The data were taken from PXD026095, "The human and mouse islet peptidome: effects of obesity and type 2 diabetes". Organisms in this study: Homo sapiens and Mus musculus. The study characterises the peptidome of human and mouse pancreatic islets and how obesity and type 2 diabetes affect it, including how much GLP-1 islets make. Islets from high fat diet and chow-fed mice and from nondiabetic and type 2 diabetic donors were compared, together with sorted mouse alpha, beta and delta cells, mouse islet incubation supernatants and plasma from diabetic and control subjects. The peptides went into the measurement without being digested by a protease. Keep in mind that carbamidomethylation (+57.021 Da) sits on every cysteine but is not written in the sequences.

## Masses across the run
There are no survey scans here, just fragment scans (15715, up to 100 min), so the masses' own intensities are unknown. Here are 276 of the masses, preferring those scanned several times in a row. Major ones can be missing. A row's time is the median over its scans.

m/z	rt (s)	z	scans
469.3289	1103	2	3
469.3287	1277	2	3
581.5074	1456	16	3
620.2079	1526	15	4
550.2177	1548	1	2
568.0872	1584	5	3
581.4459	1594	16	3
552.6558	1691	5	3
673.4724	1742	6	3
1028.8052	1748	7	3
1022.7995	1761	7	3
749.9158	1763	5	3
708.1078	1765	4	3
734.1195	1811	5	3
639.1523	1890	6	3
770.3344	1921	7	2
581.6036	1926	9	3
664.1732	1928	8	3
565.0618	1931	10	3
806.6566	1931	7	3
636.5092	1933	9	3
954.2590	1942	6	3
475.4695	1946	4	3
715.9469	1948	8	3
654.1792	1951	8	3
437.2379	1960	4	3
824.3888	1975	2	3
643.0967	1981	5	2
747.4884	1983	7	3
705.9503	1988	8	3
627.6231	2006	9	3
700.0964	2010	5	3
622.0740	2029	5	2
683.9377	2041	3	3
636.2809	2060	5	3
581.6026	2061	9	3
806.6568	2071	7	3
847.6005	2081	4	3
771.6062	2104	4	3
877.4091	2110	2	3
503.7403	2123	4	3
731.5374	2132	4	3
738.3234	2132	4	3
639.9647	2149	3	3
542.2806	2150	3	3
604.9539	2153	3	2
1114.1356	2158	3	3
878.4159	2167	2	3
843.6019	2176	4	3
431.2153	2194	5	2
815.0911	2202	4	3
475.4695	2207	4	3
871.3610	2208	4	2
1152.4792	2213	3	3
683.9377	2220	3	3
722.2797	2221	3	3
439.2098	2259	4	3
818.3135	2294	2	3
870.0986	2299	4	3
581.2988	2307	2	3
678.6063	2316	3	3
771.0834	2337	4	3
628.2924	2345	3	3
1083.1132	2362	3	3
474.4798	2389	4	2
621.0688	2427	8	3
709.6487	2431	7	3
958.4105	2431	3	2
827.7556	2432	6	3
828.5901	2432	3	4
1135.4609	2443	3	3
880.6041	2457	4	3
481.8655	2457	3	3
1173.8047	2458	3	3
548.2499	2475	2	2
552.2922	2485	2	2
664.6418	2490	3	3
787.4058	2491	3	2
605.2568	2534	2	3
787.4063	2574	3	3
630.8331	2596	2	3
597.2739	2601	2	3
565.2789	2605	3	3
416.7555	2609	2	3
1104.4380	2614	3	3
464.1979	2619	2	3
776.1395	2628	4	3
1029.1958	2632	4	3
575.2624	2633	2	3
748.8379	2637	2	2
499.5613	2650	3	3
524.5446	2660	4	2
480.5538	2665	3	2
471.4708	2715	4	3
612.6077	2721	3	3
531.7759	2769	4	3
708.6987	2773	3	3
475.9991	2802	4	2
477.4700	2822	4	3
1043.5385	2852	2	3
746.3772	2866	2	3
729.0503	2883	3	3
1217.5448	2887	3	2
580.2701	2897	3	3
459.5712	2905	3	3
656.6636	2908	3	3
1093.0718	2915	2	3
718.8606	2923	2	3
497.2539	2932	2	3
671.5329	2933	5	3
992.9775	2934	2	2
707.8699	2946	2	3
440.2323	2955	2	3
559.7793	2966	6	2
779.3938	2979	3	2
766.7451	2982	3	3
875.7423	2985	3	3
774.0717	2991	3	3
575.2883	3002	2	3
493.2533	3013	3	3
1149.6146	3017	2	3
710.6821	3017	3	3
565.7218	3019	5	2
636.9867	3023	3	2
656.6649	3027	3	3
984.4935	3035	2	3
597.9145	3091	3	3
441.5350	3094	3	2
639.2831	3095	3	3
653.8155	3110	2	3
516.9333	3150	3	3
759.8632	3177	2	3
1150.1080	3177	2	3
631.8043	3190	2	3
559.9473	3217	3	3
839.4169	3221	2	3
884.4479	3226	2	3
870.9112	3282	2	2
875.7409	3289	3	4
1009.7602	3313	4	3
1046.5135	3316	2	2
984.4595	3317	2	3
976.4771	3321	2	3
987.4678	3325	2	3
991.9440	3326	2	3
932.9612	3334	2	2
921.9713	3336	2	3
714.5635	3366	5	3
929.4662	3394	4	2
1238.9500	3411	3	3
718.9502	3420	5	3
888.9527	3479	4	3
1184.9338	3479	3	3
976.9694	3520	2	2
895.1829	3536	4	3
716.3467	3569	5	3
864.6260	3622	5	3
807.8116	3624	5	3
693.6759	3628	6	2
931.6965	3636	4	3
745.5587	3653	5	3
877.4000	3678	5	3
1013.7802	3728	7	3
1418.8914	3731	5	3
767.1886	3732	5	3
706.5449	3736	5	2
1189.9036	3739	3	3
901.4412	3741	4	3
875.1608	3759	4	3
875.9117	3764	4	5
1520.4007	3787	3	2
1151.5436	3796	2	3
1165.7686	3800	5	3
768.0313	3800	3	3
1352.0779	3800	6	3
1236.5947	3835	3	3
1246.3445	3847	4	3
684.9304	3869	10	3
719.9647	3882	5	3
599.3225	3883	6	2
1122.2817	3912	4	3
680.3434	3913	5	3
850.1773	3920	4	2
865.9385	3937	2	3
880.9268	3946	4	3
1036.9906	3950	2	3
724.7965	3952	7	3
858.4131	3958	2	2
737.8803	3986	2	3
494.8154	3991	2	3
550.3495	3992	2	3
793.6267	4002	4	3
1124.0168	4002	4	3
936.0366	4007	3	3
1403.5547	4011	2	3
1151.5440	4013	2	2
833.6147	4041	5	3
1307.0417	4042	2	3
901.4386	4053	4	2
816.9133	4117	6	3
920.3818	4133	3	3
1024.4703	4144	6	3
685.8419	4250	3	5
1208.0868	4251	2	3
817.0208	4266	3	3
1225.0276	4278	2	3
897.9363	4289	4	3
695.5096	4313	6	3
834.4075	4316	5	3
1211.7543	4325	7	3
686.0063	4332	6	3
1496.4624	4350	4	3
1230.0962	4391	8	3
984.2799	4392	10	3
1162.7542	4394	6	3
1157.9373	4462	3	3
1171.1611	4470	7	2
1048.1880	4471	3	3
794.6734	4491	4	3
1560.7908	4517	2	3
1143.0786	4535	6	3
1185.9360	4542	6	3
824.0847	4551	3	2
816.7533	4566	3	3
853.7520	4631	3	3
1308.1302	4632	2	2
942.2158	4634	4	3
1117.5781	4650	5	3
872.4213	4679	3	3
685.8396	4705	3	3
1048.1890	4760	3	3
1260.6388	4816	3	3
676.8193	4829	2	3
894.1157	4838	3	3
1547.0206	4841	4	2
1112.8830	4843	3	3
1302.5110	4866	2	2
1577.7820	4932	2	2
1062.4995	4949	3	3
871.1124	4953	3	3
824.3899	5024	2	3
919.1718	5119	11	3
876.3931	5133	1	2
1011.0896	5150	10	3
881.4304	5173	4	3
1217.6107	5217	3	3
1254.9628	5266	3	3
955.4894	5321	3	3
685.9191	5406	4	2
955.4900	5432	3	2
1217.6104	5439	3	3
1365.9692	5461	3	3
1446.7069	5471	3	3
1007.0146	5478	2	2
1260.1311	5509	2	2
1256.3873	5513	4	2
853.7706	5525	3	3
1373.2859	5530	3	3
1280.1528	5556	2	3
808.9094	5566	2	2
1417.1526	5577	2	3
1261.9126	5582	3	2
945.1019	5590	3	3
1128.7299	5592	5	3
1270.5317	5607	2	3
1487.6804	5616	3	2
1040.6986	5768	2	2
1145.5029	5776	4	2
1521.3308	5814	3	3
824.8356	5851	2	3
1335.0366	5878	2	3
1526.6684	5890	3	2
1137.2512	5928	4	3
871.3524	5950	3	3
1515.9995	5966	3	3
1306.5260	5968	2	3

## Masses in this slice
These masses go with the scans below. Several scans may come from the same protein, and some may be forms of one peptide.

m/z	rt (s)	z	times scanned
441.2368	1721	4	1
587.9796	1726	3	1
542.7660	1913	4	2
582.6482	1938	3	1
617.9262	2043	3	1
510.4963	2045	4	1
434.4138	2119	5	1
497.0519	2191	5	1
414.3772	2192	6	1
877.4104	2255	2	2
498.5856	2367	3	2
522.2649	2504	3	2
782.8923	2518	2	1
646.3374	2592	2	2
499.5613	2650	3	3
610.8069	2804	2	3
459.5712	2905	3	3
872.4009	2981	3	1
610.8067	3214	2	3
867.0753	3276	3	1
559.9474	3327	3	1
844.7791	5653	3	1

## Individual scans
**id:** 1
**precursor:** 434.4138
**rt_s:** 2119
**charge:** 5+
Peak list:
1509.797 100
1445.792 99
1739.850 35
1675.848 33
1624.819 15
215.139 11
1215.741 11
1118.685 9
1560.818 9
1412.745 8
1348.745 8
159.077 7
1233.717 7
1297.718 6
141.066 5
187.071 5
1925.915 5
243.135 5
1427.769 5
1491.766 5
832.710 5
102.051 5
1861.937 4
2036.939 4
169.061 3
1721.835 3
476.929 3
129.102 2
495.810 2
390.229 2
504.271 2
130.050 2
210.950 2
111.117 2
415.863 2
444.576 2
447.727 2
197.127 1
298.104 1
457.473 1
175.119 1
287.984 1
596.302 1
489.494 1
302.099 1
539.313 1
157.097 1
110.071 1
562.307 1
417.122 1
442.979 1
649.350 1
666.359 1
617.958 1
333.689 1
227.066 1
Fragment assignments: 159.077 = internal EG-CO, 169.061 = internal EG-H2O, 175.119 = y(1), 187.071 = internal EG, 215.139 = a(2), 243.135 = b(2), 302.099 = internal GED, 333.689 = y(5)++, 390.229 = y(6)++, 562.307 = y(4)-NH3, 1233.717 = y(10)-CH4SO, 1297.718 = y(10), 1348.745 = y(11)-CH4SO, 1412.745 = y(11), 1445.792 = y(12)-CH4SO, 1509.797 = y(12), 1560.818 = y(13)-CH4SO, 1624.819 = y(13), 1675.848 = y(14)-CH4SO, 1721.835 = y(14)-H2O, 1739.850 = y(14), 1925.915 = y(16), 2036.939 = y(17)-H2O
Leading candidate: LEGEDDPDRSM[Oxidation]KLSFRTR
Confidence: 99%

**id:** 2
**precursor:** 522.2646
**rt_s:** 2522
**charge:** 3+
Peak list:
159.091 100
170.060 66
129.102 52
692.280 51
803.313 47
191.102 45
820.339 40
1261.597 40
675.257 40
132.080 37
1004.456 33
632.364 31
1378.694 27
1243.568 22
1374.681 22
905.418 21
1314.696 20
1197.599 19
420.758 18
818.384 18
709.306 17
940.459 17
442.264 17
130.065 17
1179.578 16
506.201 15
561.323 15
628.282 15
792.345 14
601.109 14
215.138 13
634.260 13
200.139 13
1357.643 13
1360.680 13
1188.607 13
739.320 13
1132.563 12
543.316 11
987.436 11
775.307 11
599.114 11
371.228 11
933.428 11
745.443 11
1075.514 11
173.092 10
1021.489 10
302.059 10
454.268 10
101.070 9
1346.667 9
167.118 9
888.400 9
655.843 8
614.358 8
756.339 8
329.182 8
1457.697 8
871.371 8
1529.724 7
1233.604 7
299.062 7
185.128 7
Fragment assignments: 101.070 = imm Q, 159.091 = imm W, 173.092 = y(2)-H2O, 185.128 = internal LA, 191.102 = y(2), 200.139 = internal AK, 215.138 = internal LT, 329.182 = internal AKE, 371.228 = internal KEL, 442.264 = internal LAKE, 506.201 = internal SRM[Oxidation]D, 543.316 = y(5)-H2O, 561.323 = y(5), 628.282 = b(5)-CH4SO, 632.364 = y(6), 675.257 = b(5)-NH3, 692.280 = b(5), 745.443 = y(7), 756.339 = b(6)-CH4SO, 792.345 = a(6), 803.313 = b(6)-NH3, 820.339 = b(6), 933.428 = b(7), 940.459 = b(8)-CH4SO, 987.436 = b(8)-NH3, 1004.456 = b(8), 1132.563 = b(9), 1197.599 = b(10)-CH4SO, 1233.604 = a(10), 1261.597 = b(10), 1314.696 = y(12)-CH4SO, 1357.643 = b(11)-NH3, 1360.680 = y(12)-H2O, 1374.681 = b(11), 1378.694 = y(12)
Leading candidate: WSRM[Oxidation]DQLAKELTA
Confidence: 99%

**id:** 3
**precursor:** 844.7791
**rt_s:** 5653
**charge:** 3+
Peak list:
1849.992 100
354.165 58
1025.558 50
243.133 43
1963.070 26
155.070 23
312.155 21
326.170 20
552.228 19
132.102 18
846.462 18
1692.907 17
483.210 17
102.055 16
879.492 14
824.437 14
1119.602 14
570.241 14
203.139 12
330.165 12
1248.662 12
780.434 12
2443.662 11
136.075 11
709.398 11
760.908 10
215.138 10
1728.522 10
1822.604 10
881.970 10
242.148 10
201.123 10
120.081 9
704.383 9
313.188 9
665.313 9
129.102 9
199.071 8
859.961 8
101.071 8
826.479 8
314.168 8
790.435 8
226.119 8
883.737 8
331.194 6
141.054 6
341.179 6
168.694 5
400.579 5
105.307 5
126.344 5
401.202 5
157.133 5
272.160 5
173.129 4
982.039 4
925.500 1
Fragment assignments: 101.071 = imm Q, 102.055 = imm E, 132.102 = y(1), 173.129 = internal SL-CO, 201.123 = internal SL, 203.139 = y(2), 215.138 = internal EL-CO, 242.148 = internal QL, 243.133 = internal EL, 272.160 = internal LSA, 312.155 = internal LES-H2O, 313.188 = y(3)-H2O, 314.168 = y(3)-NH3, 326.170 = a(3), 330.165 = internal LES, 331.194 = y(3), 354.165 = b(3), 401.202 = internal SAIE, 483.210 = b(4), 552.228 = b(5)-H2O, 570.241 = b(5), 665.313 = b(6)-H2O, 709.398 = y(6), 780.434 = y(7), 846.462 = y(15)++, 879.492 = y(8), 925.500 = y(17)++, 982.039 = y(18)++, 1025.558 = y(19)++, 1119.602 = y(10)-NH3, 1849.992 = y(17), 1963.070 = y(18)
Leading candidate: [Gln->pyro-Glu]-QELESLSAIEAELEKVAHQLQAL
Confidence: 99%

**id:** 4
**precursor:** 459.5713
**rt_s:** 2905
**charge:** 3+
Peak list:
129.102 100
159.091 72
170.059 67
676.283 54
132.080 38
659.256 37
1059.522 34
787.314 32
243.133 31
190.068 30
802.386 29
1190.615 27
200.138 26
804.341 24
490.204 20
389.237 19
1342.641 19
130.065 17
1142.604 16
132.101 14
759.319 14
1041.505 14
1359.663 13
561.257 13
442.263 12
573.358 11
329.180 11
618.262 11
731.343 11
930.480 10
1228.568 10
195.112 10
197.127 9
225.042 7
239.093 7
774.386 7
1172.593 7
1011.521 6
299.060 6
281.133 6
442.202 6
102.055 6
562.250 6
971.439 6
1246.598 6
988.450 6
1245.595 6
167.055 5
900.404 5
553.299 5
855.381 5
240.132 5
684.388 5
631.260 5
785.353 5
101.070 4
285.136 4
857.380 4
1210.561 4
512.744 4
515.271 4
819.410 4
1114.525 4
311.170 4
Fragment assignments: 101.070 = imm Q, 102.055 = imm E, 132.101 = y(1), 159.091 = imm W, 243.133 = y(2)-H2O, 281.133 = b(4)++, 311.170 = internal AKE-H2O, 329.180 = internal AKE, 389.237 = y(3), 442.263 = y(4)-H2O, 490.204 = internal SRMD, 561.257 = b(4), 573.358 = y(5), 659.256 = b(5)-NH3, 676.283 = b(5), 684.388 = y(6)-NH3, 787.314 = b(6)-NH3, 804.341 = b(6), 900.404 = b(7)-NH3, 971.439 = b(8)-NH3, 1172.593 = y(10)-H2O, 1190.615 = y(10), 1228.568 = b(10)-NH3, 1245.595 = b(10), 1246.598 = b(10) iso1
Leading candidate: WSRMDQLAKEL
Confidence: 98%

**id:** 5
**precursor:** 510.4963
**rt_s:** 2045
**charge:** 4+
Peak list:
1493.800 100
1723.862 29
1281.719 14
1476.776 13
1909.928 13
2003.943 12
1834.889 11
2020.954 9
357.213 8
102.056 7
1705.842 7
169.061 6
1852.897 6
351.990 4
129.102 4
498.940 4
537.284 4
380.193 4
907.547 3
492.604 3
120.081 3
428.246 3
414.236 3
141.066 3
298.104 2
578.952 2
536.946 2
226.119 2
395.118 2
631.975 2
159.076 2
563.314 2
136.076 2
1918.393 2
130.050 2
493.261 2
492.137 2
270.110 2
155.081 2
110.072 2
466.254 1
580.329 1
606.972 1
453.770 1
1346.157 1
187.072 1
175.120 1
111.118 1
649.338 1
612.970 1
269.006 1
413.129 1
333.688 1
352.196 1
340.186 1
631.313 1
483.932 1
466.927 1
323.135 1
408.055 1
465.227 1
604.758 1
Fragment assignments: 102.056 = a(1), 120.081 = imm F, 159.076 = a(2), 169.061 = b(2)-H2O, 175.120 = y(1), 187.072 = b(2), 298.104 = b(3)-H2O, 333.688 = y(5)++, 413.129 = b(4)-H2O, 466.254 = y(11)+++, 536.946 = y(13)+++, 537.284 = y(13)+++ iso1, 563.314 = y(9)++, 649.338 = y(5)-NH3, 907.547 = y(7), 1281.719 = y(10), 1476.776 = y(12)-NH3, 1493.800 = y(12), 1705.842 = y(14)-H2O, 1723.862 = y(14), 1834.889 = y(15)-H2O, 1852.897 = y(15), 1909.928 = y(16)
Leading candidate: EGEDDPDRSMKLSFRTR
Confidence: 99%

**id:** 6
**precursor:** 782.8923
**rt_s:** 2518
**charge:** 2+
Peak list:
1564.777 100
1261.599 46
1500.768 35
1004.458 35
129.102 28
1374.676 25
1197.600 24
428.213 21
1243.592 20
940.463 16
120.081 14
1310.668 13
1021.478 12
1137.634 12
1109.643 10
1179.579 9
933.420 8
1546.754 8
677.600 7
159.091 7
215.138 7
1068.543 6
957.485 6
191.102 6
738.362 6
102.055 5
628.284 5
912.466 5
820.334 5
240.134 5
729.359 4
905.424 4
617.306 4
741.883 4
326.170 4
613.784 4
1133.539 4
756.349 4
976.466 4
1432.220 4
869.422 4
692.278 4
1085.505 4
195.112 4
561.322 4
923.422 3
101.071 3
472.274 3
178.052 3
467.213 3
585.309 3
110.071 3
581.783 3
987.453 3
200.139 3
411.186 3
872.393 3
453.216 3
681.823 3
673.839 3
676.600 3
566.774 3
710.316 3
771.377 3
Same neutral mass as scan 2, at another charge and at about the same time. Shared peaks include that scan's b(5), b(6), b(7), b(8), b(10), b(11), y(2) and y(5).
Fragment assignments: 101.071 = imm Q, 102.055 = imm E, 159.091 = imm W, 191.102 = y(2), 428.213 = internal DQLA, 467.213 = b(7)++, 472.274 = internal KELT, 561.322 = y(5), 566.774 = b(9)++, 628.284 = b(5)-CH4SO, 692.278 = b(5), 729.359 = b(12)-H2O++, 738.362 = b(12)++, 820.334 = b(6), 869.422 = b(7)-CH4SO, 905.424 = a(7), 933.420 = b(7), 940.463 = b(8)-CH4SO, 976.466 = a(8), 1004.458 = b(8), 1197.600 = b(10)-CH4SO, 1243.592 = b(10)-H2O, 1261.599 = b(10), 1374.676 = b(11), 1564.777 = p
Leading candidate: WSRM[Oxidation]DQLAKELTA
Confidence: 98%

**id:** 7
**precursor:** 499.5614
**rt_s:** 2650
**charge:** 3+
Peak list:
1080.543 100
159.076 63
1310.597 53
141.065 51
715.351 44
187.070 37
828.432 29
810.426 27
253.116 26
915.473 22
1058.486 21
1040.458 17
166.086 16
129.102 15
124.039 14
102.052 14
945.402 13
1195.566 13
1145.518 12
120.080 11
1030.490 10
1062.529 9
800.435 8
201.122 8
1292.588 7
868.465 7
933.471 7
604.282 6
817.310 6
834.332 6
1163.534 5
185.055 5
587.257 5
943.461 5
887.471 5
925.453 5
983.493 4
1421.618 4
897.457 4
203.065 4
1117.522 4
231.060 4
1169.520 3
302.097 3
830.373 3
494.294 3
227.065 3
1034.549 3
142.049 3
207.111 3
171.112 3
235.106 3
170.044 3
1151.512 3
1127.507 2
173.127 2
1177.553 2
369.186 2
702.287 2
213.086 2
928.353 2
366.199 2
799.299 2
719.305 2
Fragment assignments: 120.080 = imm F, 159.076 = a(2), 166.086 = y(1), 173.127 = internal LS-CO, 187.070 = b(2), 201.122 = internal LS, 203.065 = internal DD-CO, 213.086 = internal DP, 231.060 = internal DD, 235.106 = y(2)-H2O, 253.116 = y(2), 302.097 = b(3), 366.199 = y(3), 369.186 = internal PDR, 494.294 = y(4), 587.257 = internal PDRSM, 715.351 = internal PDRSMK, 868.465 = y(7), 983.493 = y(8), 1062.529 = y(9)-H2O, 1080.543 = y(9), 1177.553 = y(10)-H2O, 1195.566 = y(10), 1292.588 = y(11)-H2O, 1310.597 = y(11), 1421.618 = y(12)-H2O
Leading candidate: GEDDPDRSMKLSF
Confidence: 99%

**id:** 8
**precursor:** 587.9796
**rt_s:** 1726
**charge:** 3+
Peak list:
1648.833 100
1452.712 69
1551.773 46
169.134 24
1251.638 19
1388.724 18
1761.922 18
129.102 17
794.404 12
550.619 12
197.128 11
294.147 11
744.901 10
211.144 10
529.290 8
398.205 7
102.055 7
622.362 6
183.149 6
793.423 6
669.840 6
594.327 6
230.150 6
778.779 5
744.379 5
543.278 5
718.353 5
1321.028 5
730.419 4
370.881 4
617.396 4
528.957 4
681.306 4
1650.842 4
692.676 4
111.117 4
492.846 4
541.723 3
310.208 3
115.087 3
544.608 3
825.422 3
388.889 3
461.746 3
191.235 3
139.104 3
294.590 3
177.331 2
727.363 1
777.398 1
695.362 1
Fragment assignments: 129.102 = y(1)-H2O, 169.134 = internal PV-CO, 183.149 = a(2), 197.128 = internal PV, 211.144 = b(2), 230.150 = y(2)-CH4SO, 294.147 = y(2), 310.208 = b(3), 398.205 = internal PVNS, 461.746 = y(8)++, 622.362 = y(5), 669.840 = y(12)++, 718.353 = y(13)-NH3++, 794.404 = y(7), 1251.638 = y(11), 1452.712 = y(13), 1551.773 = y(14), 1648.833 = y(15), 1761.922 = p
Leading candidate: LPVNSPMTKGDTKVM[Oxidation]K
Confidence: 99%

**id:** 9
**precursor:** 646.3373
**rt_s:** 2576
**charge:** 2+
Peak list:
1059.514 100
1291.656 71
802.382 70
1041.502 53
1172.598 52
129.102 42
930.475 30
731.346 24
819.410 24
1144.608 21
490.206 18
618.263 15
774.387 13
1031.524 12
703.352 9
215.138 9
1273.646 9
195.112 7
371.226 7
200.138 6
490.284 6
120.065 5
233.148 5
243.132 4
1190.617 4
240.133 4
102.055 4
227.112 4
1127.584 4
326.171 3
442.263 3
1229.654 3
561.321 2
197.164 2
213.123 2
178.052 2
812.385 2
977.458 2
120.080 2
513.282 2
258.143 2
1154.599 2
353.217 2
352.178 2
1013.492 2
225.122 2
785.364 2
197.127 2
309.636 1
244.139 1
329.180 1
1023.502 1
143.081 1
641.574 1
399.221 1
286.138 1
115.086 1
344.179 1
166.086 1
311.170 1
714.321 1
Fragment assignments: 102.055 = y(1)-H2O, 120.065 = y(1), 200.138 = internal AK, 215.138 = y(2)-H2O, 225.122 = internal EL-H2O, 227.112 = b(2)-NH3, 233.148 = y(2), 240.133 = internal KE-H2O, 243.132 = internal EL, 244.139 = b(2), 258.143 = internal KE, 309.636 = b(5)++, 311.170 = internal AKE-H2O, 329.180 = internal AKE, 344.179 = y(3)-H2O, 353.217 = internal KEL-H2O, 371.226 = internal KEL, 442.263 = internal LAKE, 490.206 = b(4), 490.284 = y(4), 561.321 = y(5), 618.263 = b(5), 703.352 = a(6), 714.321 = b(6)-NH3, 731.346 = b(6), 774.387 = a(7), 785.364 = b(7)-NH3, 802.382 = b(7), 930.475 = b(8), 1031.524 = a(9), 1041.502 = b(9)-H2O, 1059.514 = b(9), 1144.608 = a(10), 1154.599 = b(10)-H2O, 1172.598 = b(10), 1291.656 = p
Leading candidate: SRMDQLAKELT
Confidence: 98%

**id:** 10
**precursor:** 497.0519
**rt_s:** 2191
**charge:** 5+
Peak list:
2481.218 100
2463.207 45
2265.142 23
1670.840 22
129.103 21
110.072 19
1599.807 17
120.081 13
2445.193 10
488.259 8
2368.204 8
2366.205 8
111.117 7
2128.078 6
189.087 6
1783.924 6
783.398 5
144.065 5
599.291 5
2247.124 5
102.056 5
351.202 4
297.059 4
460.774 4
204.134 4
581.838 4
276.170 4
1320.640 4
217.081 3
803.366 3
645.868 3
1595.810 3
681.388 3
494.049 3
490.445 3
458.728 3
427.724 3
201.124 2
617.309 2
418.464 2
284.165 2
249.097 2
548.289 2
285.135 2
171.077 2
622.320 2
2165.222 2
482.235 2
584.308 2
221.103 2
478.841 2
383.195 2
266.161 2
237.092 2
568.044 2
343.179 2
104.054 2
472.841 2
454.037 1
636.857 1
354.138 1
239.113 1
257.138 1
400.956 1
Fragment assignments: 102.056 = imm E, 110.072 = imm H, 120.081 = imm F, 189.087 = a(2), 204.134 = y(2), 217.081 = b(2), 285.135 = b(5)++, 351.202 = y(3), 354.138 = b(3), 458.728 = y(8)++, 482.235 = b(4), 488.259 = y(4), 599.291 = y(5)-H2O, 617.309 = y(5), 622.320 = b(16)+++, 783.398 = b(13)++, 803.366 = y(7), 1599.807 = y(13), 1670.840 = y(14), 1783.924 = y(15), 2128.078 = y(18), 2247.124 = y(19)-H2O, 2265.142 = y(19), 2366.205 = y(20), 2481.218 = p
Leading candidate: DTHKSEIAHRFKDLGEEHFKG
Confidence: 99%

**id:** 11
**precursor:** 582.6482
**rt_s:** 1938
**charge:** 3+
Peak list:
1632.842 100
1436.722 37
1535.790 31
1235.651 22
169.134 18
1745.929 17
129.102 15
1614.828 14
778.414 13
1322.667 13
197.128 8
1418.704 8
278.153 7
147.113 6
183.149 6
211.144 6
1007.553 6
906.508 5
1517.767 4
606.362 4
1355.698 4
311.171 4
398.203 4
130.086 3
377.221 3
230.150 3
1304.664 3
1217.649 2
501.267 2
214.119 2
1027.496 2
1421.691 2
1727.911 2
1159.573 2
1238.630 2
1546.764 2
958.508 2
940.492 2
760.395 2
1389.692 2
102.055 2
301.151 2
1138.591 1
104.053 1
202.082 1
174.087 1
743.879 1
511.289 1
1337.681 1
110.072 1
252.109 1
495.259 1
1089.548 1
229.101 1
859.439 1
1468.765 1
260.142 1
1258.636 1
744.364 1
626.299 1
Relative to scan 8, the neutral mass is about 15.99 Da lighter. Recurring here: that scan's b(2). Moved by the same mass: that scan's y(2) to 278.153, y(5) to 606.362, y(7) to 778.414, y(11) to 1235.651, y(13) to 1436.722.
Fragment assignments: 104.053 = imm M, 129.102 = y(1)-H2O, 130.086 = y(1)-NH3, 147.113 = y(1), 169.134 = internal PV-CO, 174.087 = internal NS-CO, 183.149 = a(2), 197.128 = internal PV, 202.082 = internal NS, 211.144 = b(2), 214.119 = internal VN, 229.101 = internal PM, 230.150 = internal TK, 260.142 = y(2)-H2O, 278.153 = y(2), 301.151 = internal VNS, 311.171 = internal PVN, 377.221 = y(3), 398.203 = internal PVNS, 495.259 = internal PVNSP, 511.289 = b(5), 606.362 = y(5), 626.299 = internal PVNSPM, 760.395 = y(7)-H2O, 778.414 = y(7), 906.508 = y(8), 1007.553 = y(9), 1138.591 = y(10), 1235.651 = y(11), 1304.664 = y(12)-H2O, 1418.704 = y(13)-H2O, 1436.722 = y(13), 1517.767 = y(14)-H2O, 1535.790 = y(14), 1614.828 = y(15)-H2O, 1632.842 = y(15), 1745.929 = p
Leading candidate: LPVNSPMTKGDTKVMK
Confidence: 99%

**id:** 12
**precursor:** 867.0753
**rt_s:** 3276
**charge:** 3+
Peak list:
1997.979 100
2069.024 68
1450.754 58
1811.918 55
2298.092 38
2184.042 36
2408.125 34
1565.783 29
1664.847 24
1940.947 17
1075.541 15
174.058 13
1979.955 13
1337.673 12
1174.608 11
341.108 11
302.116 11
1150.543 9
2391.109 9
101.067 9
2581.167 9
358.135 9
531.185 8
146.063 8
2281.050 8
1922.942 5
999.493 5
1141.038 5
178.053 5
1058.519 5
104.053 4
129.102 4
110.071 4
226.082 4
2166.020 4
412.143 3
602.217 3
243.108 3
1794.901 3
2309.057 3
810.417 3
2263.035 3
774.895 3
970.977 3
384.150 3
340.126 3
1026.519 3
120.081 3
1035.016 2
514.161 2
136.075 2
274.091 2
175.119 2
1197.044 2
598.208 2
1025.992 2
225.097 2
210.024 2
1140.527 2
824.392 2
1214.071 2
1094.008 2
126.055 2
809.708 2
Fragment assignments: 104.053 = imm M, 120.081 = imm F, 136.075 = imm Y, 146.063 = a(1), 174.058 = b(1), 175.119 = y(1), 243.108 = internal QN, 302.116 = b(2), 358.135 = internal QND, 514.161 = b(4)-NH3, 531.185 = b(4), 602.217 = b(5), 970.977 = y(16)++, 999.493 = y(17)++, 1035.016 = y(18)++, 1058.519 = y(9)-NH3, 1075.541 = y(9), 1141.038 = y(20)-NH3++, 1174.608 = y(10), 1337.673 = y(11), 1450.754 = y(12), 1565.783 = y(13), 1664.847 = y(14), 1794.901 = y(15)-NH3, 1811.918 = y(15), 1922.942 = y(16)-H2O, 1940.947 = y(16), 1979.955 = y(17)-H2O, 1997.979 = y(17), 2069.024 = y(18), 2166.020 = y(19)-H2O, 2184.042 = y(19), 2281.050 = y(20)-NH3, 2298.092 = y(20), 2408.125 = y(21)-H2O
Leading candidate: [Acetyl]-MQNDAGEFVDLYVPRKCSASNR
Confidence: 99%

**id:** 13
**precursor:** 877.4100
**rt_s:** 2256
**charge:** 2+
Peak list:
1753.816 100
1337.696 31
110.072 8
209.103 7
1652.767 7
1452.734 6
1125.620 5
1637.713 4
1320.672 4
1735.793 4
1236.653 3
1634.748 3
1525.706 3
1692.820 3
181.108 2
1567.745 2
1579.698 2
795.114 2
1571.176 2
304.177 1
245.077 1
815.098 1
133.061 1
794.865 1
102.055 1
Against scan 7, the neutral mass is about 257.14 Da heavier. Moved by the same mass: scan 7's y(7) to 1125.620 (y(9) here), y(9) to 1337.696 (y(11) here), y(10) to 1452.734 (y(12) here), y(11) to 1567.745 (y(13) here).
Fragment assignments: 102.055 = y(1)-H2O, 1125.620 = y(9), 1320.672 = y(11)-NH3, 1337.696 = y(11), 1452.734 = y(12), 1567.745 = y(13), 1634.748 = b(14), 1753.816 = p
Leading candidate: GEDDPDRSMKLSFRT
Confidence: 90%

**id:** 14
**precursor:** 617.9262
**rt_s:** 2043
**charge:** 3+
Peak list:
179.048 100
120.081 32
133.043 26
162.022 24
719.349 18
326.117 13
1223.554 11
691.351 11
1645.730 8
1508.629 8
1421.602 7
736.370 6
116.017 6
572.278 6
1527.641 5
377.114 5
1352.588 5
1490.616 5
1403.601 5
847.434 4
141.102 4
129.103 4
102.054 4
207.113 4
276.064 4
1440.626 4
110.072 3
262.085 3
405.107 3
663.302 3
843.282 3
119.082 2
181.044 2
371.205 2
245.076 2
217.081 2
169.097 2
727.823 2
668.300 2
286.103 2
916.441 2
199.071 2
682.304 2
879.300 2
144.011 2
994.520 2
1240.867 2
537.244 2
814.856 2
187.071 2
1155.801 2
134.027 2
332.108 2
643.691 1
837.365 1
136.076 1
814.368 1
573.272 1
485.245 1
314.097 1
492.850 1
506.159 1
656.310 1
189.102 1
Fragment assignments: 102.054 = imm E, 120.081 = imm F, 133.043 = imm C(cam), 179.048 = y(1), 199.071 = internal ES-H2O, 217.081 = internal ES, 245.076 = internal DE, 262.085 = internal TC, 276.064 = internal CD, 314.097 = internal DES-H2O, 326.117 = y(2), 332.108 = internal DES, 371.205 = b(3), 377.114 = internal TCD, 405.107 = internal CDE, 506.159 = internal TCDE, 572.278 = b(5), 691.351 = a(6), 719.349 = b(6), 837.365 = b(14)++, 847.434 = b(7), 1223.554 = b(10), 1352.588 = b(11), 1421.602 = b(12)-H2O, 1508.629 = b(13)-H2O
Leading candidate: VDRSNFKTCDESSFC
Confidence: 99%

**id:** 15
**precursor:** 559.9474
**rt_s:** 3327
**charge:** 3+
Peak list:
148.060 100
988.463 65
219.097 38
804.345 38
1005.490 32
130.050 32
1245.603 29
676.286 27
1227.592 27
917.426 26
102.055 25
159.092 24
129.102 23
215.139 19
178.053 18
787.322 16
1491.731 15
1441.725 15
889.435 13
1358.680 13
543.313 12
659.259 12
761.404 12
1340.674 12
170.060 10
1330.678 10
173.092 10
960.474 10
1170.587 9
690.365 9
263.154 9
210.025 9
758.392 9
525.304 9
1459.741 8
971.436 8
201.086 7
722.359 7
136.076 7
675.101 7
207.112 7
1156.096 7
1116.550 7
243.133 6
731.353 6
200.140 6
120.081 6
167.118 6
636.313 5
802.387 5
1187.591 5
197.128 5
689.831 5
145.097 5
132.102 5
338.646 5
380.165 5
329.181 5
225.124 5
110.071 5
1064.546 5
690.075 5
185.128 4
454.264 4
Against scan 4, this peptide measures about 301.13 Da heavier. The peaks in common include scan 4's b(5), b(6) and b(10). Moved by the same mass: that scan's y(3) to 690.365 (y(6) here), y(10) to 1491.731 (y(13) here).
Fragment assignments: 102.055 = imm E, 130.050 = y(1)-H2O, 145.097 = internal TA-CO, 148.060 = y(1), 159.092 = imm W, 173.092 = internal TA, 185.128 = internal LA, 197.128 = internal LT-H2O, 200.140 = internal AK, 201.086 = y(2)-H2O, 215.139 = internal LT, 219.097 = y(2), 225.124 = internal EL-H2O, 243.133 = internal EL, 329.181 = internal AKE, 338.646 = b(5)++, 659.259 = b(5)-NH3, 676.286 = b(5), 690.365 = y(6), 761.404 = y(7), 787.322 = b(6)-NH3, 804.345 = b(6), 889.435 = a(7), 917.426 = b(7), 960.474 = a(8), 971.436 = b(8)-NH3, 988.463 = b(8), 1116.550 = b(9), 1227.592 = b(10)-H2O, 1245.603 = b(10), 1340.674 = b(11)-H2O, 1358.680 = b(11), 1441.725 = b(12)-H2O, 1459.741 = b(12), 1491.731 = y(13)
Leading candidate: WSRMDQLAKELTAE
Confidence: 99%

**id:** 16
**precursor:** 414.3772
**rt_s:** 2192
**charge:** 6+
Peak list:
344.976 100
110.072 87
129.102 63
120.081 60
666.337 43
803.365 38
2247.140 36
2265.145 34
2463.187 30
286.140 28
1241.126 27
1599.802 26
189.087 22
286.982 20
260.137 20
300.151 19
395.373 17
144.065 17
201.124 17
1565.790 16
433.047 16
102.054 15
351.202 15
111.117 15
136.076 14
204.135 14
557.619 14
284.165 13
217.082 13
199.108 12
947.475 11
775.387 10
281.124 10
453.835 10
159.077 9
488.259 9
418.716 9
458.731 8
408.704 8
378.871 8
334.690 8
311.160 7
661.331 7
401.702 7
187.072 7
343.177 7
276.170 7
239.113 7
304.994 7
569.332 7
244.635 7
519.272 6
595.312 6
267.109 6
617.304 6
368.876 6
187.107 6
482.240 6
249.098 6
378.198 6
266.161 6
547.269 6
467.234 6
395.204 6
The same neutral mass as scan 10, in a different charge state and at about the same time. The peaks in common include that scan's y(2), y(3), y(4), y(5), y(7), y(8)++, y(13) and y(19).
Fragment assignments: 102.054 = imm E, 110.072 = imm H, 120.081 = imm F, 187.107 = y(2)-NH3, 189.087 = a(2), 204.135 = y(2), 217.082 = b(2), 244.635 = y(4)++, 286.140 = internal DLG, 300.151 = y(5)-H2O++, 351.202 = y(3), 395.204 = y(20)^6, 458.731 = y(8)++, 482.240 = b(4), 488.259 = y(4), 557.619 = y(14)+++, 569.332 = internal HRFK, 595.312 = y(15)+++, 617.304 = y(5), 803.365 = y(7), 1241.126 = p++, 1565.790 = b(13), 1599.802 = y(13), 2247.140 = y(19)-H2O, 2265.145 = y(19)
Leading candidate: DTHKSEIAHRFKDLGEEHFKG
Confidence: 99%

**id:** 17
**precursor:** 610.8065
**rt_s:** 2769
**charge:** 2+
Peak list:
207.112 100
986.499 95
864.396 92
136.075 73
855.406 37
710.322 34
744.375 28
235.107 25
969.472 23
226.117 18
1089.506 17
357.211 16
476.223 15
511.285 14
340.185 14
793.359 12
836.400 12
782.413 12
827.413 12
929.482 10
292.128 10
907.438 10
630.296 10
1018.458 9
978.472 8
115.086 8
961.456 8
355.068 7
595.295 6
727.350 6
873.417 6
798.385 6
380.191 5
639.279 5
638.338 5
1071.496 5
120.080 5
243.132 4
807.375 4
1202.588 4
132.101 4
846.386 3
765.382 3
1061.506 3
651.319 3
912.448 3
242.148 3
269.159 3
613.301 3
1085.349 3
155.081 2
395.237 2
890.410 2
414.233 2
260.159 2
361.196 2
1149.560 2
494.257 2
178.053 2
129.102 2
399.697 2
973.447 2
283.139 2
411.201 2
Fragment assignments: 120.080 = imm F, 132.101 = y(1), 136.075 = imm Y, 155.081 = internal PG, 207.112 = a(2), 226.117 = internal PQ, 235.107 = b(2), 242.148 = y(2)-H2O, 243.132 = y(2)-NH3, 260.159 = y(2), 283.139 = internal GPQ, 292.128 = b(3), 340.185 = y(3)-NH3, 357.211 = y(3), 361.196 = internal GFR, 380.191 = internal PGPQ, 414.233 = y(4), 476.223 = internal GFRD, 494.257 = y(5)-NH3, 511.285 = y(5), 595.295 = b(5), 710.322 = b(6), 765.382 = y(7)-NH3, 782.413 = y(7), 807.375 = b(7), 836.400 = a(8), 846.386 = b(8)-H2O, 864.396 = b(8), 912.448 = y(8)-NH3, 929.482 = y(8), 961.456 = b(9), 969.472 = y(9)-NH3, 986.499 = y(9), 1061.506 = a(10), 1071.496 = b(10)-H2O, 1089.506 = b(10), 1149.560 = y(10)
Leading candidate: AYGFRDPGPQL
Confidence: 99%

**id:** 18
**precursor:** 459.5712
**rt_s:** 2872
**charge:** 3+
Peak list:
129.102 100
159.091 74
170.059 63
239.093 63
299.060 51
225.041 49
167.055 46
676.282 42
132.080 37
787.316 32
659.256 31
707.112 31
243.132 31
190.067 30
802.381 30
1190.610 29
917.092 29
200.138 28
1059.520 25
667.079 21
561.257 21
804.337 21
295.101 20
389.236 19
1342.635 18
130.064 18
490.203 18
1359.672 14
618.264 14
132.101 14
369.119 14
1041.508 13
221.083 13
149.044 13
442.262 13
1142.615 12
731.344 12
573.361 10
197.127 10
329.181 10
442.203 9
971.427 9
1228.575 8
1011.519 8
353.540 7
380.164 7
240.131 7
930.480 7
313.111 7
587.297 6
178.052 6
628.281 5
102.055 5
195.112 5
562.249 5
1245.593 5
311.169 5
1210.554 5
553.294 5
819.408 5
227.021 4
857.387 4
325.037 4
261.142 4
The same precursor as scan 4. Recurring here: scan 4's b(4), b(5), b(6), b(10), y(1), y(3), y(5) and y(10).
Fragment assignments: 102.055 = imm E, 132.101 = y(1), 159.091 = imm W, 243.132 = y(2)-H2O, 261.142 = y(2), 311.169 = internal AKE-H2O, 329.181 = internal AKE, 389.236 = y(3), 442.262 = y(4)-H2O, 490.203 = internal SRMD, 561.257 = b(4), 573.361 = y(5), 587.297 = y(10)-NH3++, 659.256 = b(5)-NH3, 676.282 = b(5), 787.316 = b(6)-NH3, 804.337 = b(6), 971.427 = b(8)-NH3, 1190.610 = y(10), 1228.575 = b(10)-NH3, 1245.593 = b(10)
Leading candidate: WSRMDQLAKEL
Confidence: 99%

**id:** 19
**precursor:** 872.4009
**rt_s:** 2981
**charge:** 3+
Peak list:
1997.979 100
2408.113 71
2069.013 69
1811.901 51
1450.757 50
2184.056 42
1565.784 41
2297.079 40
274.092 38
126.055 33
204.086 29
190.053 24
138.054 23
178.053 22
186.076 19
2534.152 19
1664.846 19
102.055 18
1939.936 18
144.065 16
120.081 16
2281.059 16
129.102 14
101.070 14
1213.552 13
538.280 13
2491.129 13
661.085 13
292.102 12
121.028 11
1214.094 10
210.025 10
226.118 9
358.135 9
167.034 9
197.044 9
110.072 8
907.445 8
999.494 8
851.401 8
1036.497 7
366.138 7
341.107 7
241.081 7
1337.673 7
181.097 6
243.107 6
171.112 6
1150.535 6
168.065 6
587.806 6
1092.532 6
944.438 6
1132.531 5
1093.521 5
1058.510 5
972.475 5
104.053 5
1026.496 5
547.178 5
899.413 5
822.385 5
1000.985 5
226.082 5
Against scan 12, this peptide measures about 15.98 Da heavier. The peaks in common include scan 12's y(12), y(13), y(14), y(15), y(17), y(17)++, y(18) and y(19).
Fragment assignments: 101.070 = imm Q, 102.055 = imm E, 104.053 = imm M, 120.081 = imm F, 190.053 = b(1), 243.107 = internal QN, 358.135 = internal QND, 538.280 = y(9)++, 547.178 = b(4), 587.806 = y(10)++, 822.385 = y(7), 999.494 = y(17)++, 1026.496 = y(18)-NH3++, 1058.510 = y(9)-NH3, 1092.532 = y(19)++, 1337.673 = y(11), 1450.757 = y(12), 1565.784 = y(13), 1664.846 = y(14), 1811.901 = y(15), 1997.979 = y(17), 2069.013 = y(18), 2184.056 = y(19), 2281.059 = y(20)-NH3, 2408.113 = y(21)-H2O
Leading candidate: [Acetyl]-M[Oxidation]QNDAGEFVDLYVPRKCSASNR
Confidence: 99%

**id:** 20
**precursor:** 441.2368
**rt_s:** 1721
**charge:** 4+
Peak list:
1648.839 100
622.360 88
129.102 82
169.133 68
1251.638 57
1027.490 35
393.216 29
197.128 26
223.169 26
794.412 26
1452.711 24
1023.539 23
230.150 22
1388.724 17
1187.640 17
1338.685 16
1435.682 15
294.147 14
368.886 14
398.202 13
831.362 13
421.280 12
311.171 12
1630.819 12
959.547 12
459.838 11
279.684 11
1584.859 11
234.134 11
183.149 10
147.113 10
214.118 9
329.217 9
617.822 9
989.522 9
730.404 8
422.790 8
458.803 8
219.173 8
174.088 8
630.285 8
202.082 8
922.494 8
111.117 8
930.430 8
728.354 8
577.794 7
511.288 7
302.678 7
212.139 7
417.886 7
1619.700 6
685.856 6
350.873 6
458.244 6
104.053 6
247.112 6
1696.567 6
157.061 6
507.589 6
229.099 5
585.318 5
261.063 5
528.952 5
Same neutral mass as scan 8, in a different charge state and at about the same time. Shared peaks include scan 8's y(2), y(5), y(7), y(11), y(13) and y(15).
Fragment assignments: 104.053 = imm M, 129.102 = y(1)-H2O, 147.113 = y(1), 169.133 = internal PV-CO, 174.088 = internal NS-CO, 183.149 = a(2), 197.128 = internal PV, 202.082 = internal NS, 214.118 = internal VN, 229.099 = internal PM, 230.150 = y(2)-CH4SO, 247.112 = internal VM[Oxidation], 294.147 = y(2), 302.678 = y(5)-H2O++, 311.171 = internal PVN, 329.217 = y(3)-CH4SO, 393.216 = y(3), 398.202 = internal PVNS, 417.886 = y(11)+++, 458.244 = internal PMTK, 511.288 = b(5), 577.794 = y(10)++, 617.822 = y(11)-NH3++, 622.360 = y(5), 730.404 = y(7)-CH4SO, 794.412 = y(7), 922.494 = y(8), 959.547 = y(9)-CH4SO, 1023.539 = y(9), 1187.640 = y(11)-CH4SO, 1251.638 = y(11), 1338.685 = y(12), 1388.724 = y(13)-CH4SO, 1435.682 = y(13)-NH3, 1452.711 = y(13), 1630.819 = y(15)-H2O, 1648.839 = y(15)
Leading candidate: LPVNSPMTKGDTKVM[Oxidation]K
Confidence: 99%

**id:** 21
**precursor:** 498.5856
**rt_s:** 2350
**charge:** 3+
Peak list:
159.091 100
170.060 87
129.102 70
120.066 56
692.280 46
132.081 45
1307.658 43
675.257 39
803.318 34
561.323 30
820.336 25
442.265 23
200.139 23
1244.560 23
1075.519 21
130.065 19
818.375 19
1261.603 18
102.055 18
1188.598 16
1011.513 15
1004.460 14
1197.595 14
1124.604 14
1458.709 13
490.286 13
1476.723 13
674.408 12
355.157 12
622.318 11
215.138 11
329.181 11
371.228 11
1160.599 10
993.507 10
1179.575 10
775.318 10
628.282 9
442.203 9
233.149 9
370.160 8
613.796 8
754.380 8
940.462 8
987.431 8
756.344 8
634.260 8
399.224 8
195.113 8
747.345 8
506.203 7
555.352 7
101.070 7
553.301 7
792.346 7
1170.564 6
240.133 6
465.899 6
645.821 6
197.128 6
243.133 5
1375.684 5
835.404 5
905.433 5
Compared with scan 6, the neutral mass is about 71.04 Da lighter. Recurring here: that scan's b(5), b(6), b(8) and b(10). Moved by the same mass: scan 6's y(2) to 120.066 (y(1) here), y(5) to 490.286 (y(4) here).
Fragment assignments: 101.070 = imm Q, 102.055 = y(1)-H2O, 120.066 = y(1), 159.091 = imm W, 200.139 = internal AK, 215.138 = y(2)-H2O, 233.149 = y(2), 243.133 = internal EL, 329.181 = internal AKE, 371.228 = internal KEL, 442.265 = internal LAKE, 490.286 = y(4), 506.203 = internal SRM[Oxidation]D, 561.323 = y(5), 628.282 = b(5)-CH4SO, 645.821 = y(11)-NH3++, 674.408 = y(6), 675.257 = b(5)-NH3, 692.280 = b(5), 756.344 = b(6)-CH4SO, 792.346 = a(6), 803.318 = b(6)-NH3, 820.336 = b(6), 940.462 = b(8)-CH4SO, 987.431 = b(8)-NH3, 1004.460 = b(8), 1197.595 = b(10)-CH4SO, 1244.560 = b(10)-NH3, 1261.603 = b(10), 1307.658 = y(11)
Leading candidate: WSRM[Oxidation]DQLAKELT
Confidence: 98%

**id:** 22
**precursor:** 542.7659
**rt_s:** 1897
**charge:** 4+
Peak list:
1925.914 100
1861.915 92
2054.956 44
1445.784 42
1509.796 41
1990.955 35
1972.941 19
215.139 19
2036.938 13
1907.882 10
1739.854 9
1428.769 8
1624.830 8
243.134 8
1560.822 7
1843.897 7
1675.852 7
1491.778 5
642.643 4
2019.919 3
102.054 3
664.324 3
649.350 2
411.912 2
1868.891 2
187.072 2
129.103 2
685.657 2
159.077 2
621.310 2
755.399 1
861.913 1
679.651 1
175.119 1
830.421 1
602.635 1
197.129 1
Same neutral mass as scan 1, in a different charge state, but 4 min earlier. Shared peaks include scan 1's b(2), y(1), y(12), y(13), y(14) and y(16).
Fragment assignments: 102.054 = imm E, 159.077 = internal EG-CO, 175.119 = y(1), 187.072 = internal EG, 215.139 = a(2), 243.134 = b(2), 642.643 = y(16)+++, 685.657 = y(17)+++, 755.399 = y(12)++, 861.913 = y(14)-NH3++, 1491.778 = y(12)-H2O, 1509.796 = y(12), 1560.822 = y(13)-CH4SO, 1624.830 = y(13), 1675.852 = y(14)-CH4SO, 1739.854 = y(14), 1861.915 = y(16)-CH4SO, 1868.891 = y(15), 1925.914 = y(16), 1990.955 = y(17)-CH4SO, 2036.938 = y(17)-H2O, 2054.956 = y(17)
Leading candidate: LEGEDDPDRSM[Oxidation]KLSFRTR
Confidence: 90%

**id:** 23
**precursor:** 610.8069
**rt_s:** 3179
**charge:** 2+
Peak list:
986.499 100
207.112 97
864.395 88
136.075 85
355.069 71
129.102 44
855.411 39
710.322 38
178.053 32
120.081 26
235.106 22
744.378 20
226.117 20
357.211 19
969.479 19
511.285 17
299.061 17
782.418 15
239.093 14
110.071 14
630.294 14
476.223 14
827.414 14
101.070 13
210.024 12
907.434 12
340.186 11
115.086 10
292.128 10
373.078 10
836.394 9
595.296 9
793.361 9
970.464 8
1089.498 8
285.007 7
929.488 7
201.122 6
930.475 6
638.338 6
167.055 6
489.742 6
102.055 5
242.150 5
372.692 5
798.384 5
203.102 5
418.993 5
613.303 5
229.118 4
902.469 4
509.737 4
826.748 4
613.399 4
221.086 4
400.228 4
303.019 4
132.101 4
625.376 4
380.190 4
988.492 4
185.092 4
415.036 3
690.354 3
Same precursor as scan 17, but 7 min later. Recurring here: scan 17's b(6), b(8), b(10), y(1), y(3), y(5), y(7) and y(9).
Fragment assignments: 101.070 = imm Q, 120.081 = imm F, 132.101 = y(1), 136.075 = imm Y, 207.112 = a(2), 226.117 = internal PQ, 235.106 = b(2), 242.150 = y(2)-H2O, 292.128 = b(3), 340.186 = y(3)-NH3, 357.211 = y(3), 380.190 = internal PGPQ, 476.223 = internal GFRD, 511.285 = y(5), 595.296 = b(5), 710.322 = b(6), 782.418 = y(7), 864.395 = b(8), 969.479 = y(9)-NH3, 986.499 = y(9), 1089.498 = b(10)
Leading candidate: AYGFRDPGPQL
Confidence: 95%

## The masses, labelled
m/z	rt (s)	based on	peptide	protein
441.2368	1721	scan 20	LPVNSPMTKGDTKVM[Oxidation]K	Chga
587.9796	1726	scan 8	LPVNSPMTKGDTKVM[Oxidation]K	Chga
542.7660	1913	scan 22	LEGEDDPDRSM[Oxidation]KLSFRTR	Chga
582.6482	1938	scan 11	LPVNSPMTKGDTKVMK	Chga
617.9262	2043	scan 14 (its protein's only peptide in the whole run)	VDRSNFKTCDESSFC	Ganab (rests on one peptide)
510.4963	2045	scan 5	EGEDDPDRSMKLSFRTR	Chga
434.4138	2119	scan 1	LEGEDDPDRSM[Oxidation]KLSFRTR	Chga
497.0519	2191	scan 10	DTHKSEIAHRFKDLGEEHFKG	ALB of Bos taurus, a contaminant
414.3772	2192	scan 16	DTHKSEIAHRFKDLGEEHFKG	ALB of Bos taurus, a contaminant
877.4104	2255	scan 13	GEDDPDRSMKLSFRT	Chga
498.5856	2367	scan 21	WSRM[Oxidation]DQLAKELT	Chga
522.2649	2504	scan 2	WSRM[Oxidation]DQLAKELTA	Chga
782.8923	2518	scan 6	WSRM[Oxidation]DQLAKELTA	Chga
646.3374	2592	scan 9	SRMDQLAKELT	Chga
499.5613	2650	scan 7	GEDDPDRSMKLSF	Chga
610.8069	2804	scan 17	AYGFRDPGPQL	Chga
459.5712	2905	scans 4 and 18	WSRMDQLAKEL	Chga
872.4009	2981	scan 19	[Acetyl]-M[Oxidation]QNDAGEFVDLYVPRKCSASNR	Rps21
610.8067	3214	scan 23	AYGFRDPGPQL	Chga
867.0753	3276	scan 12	[Acetyl]-MQNDAGEFVDLYVPRKCSASNR	Rps21
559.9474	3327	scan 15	WSRMDQLAKELTAE	Chga
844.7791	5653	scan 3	[Gln->pyro-Glu]-QELESLSAIEAELEKVAHQLQAL	Chga

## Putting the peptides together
- Scans 1, 2, 3, 4, 5, 6, 7, 8, 9, 11, 13, 15, 17, 18, 20, 21, 22 and 23: 12 peptides of Chromogranin-A (Chga, P26339, Mus musculus). These scans cover residues 19-34, 358-371, 374-402 and 438-460 of its 463 residues.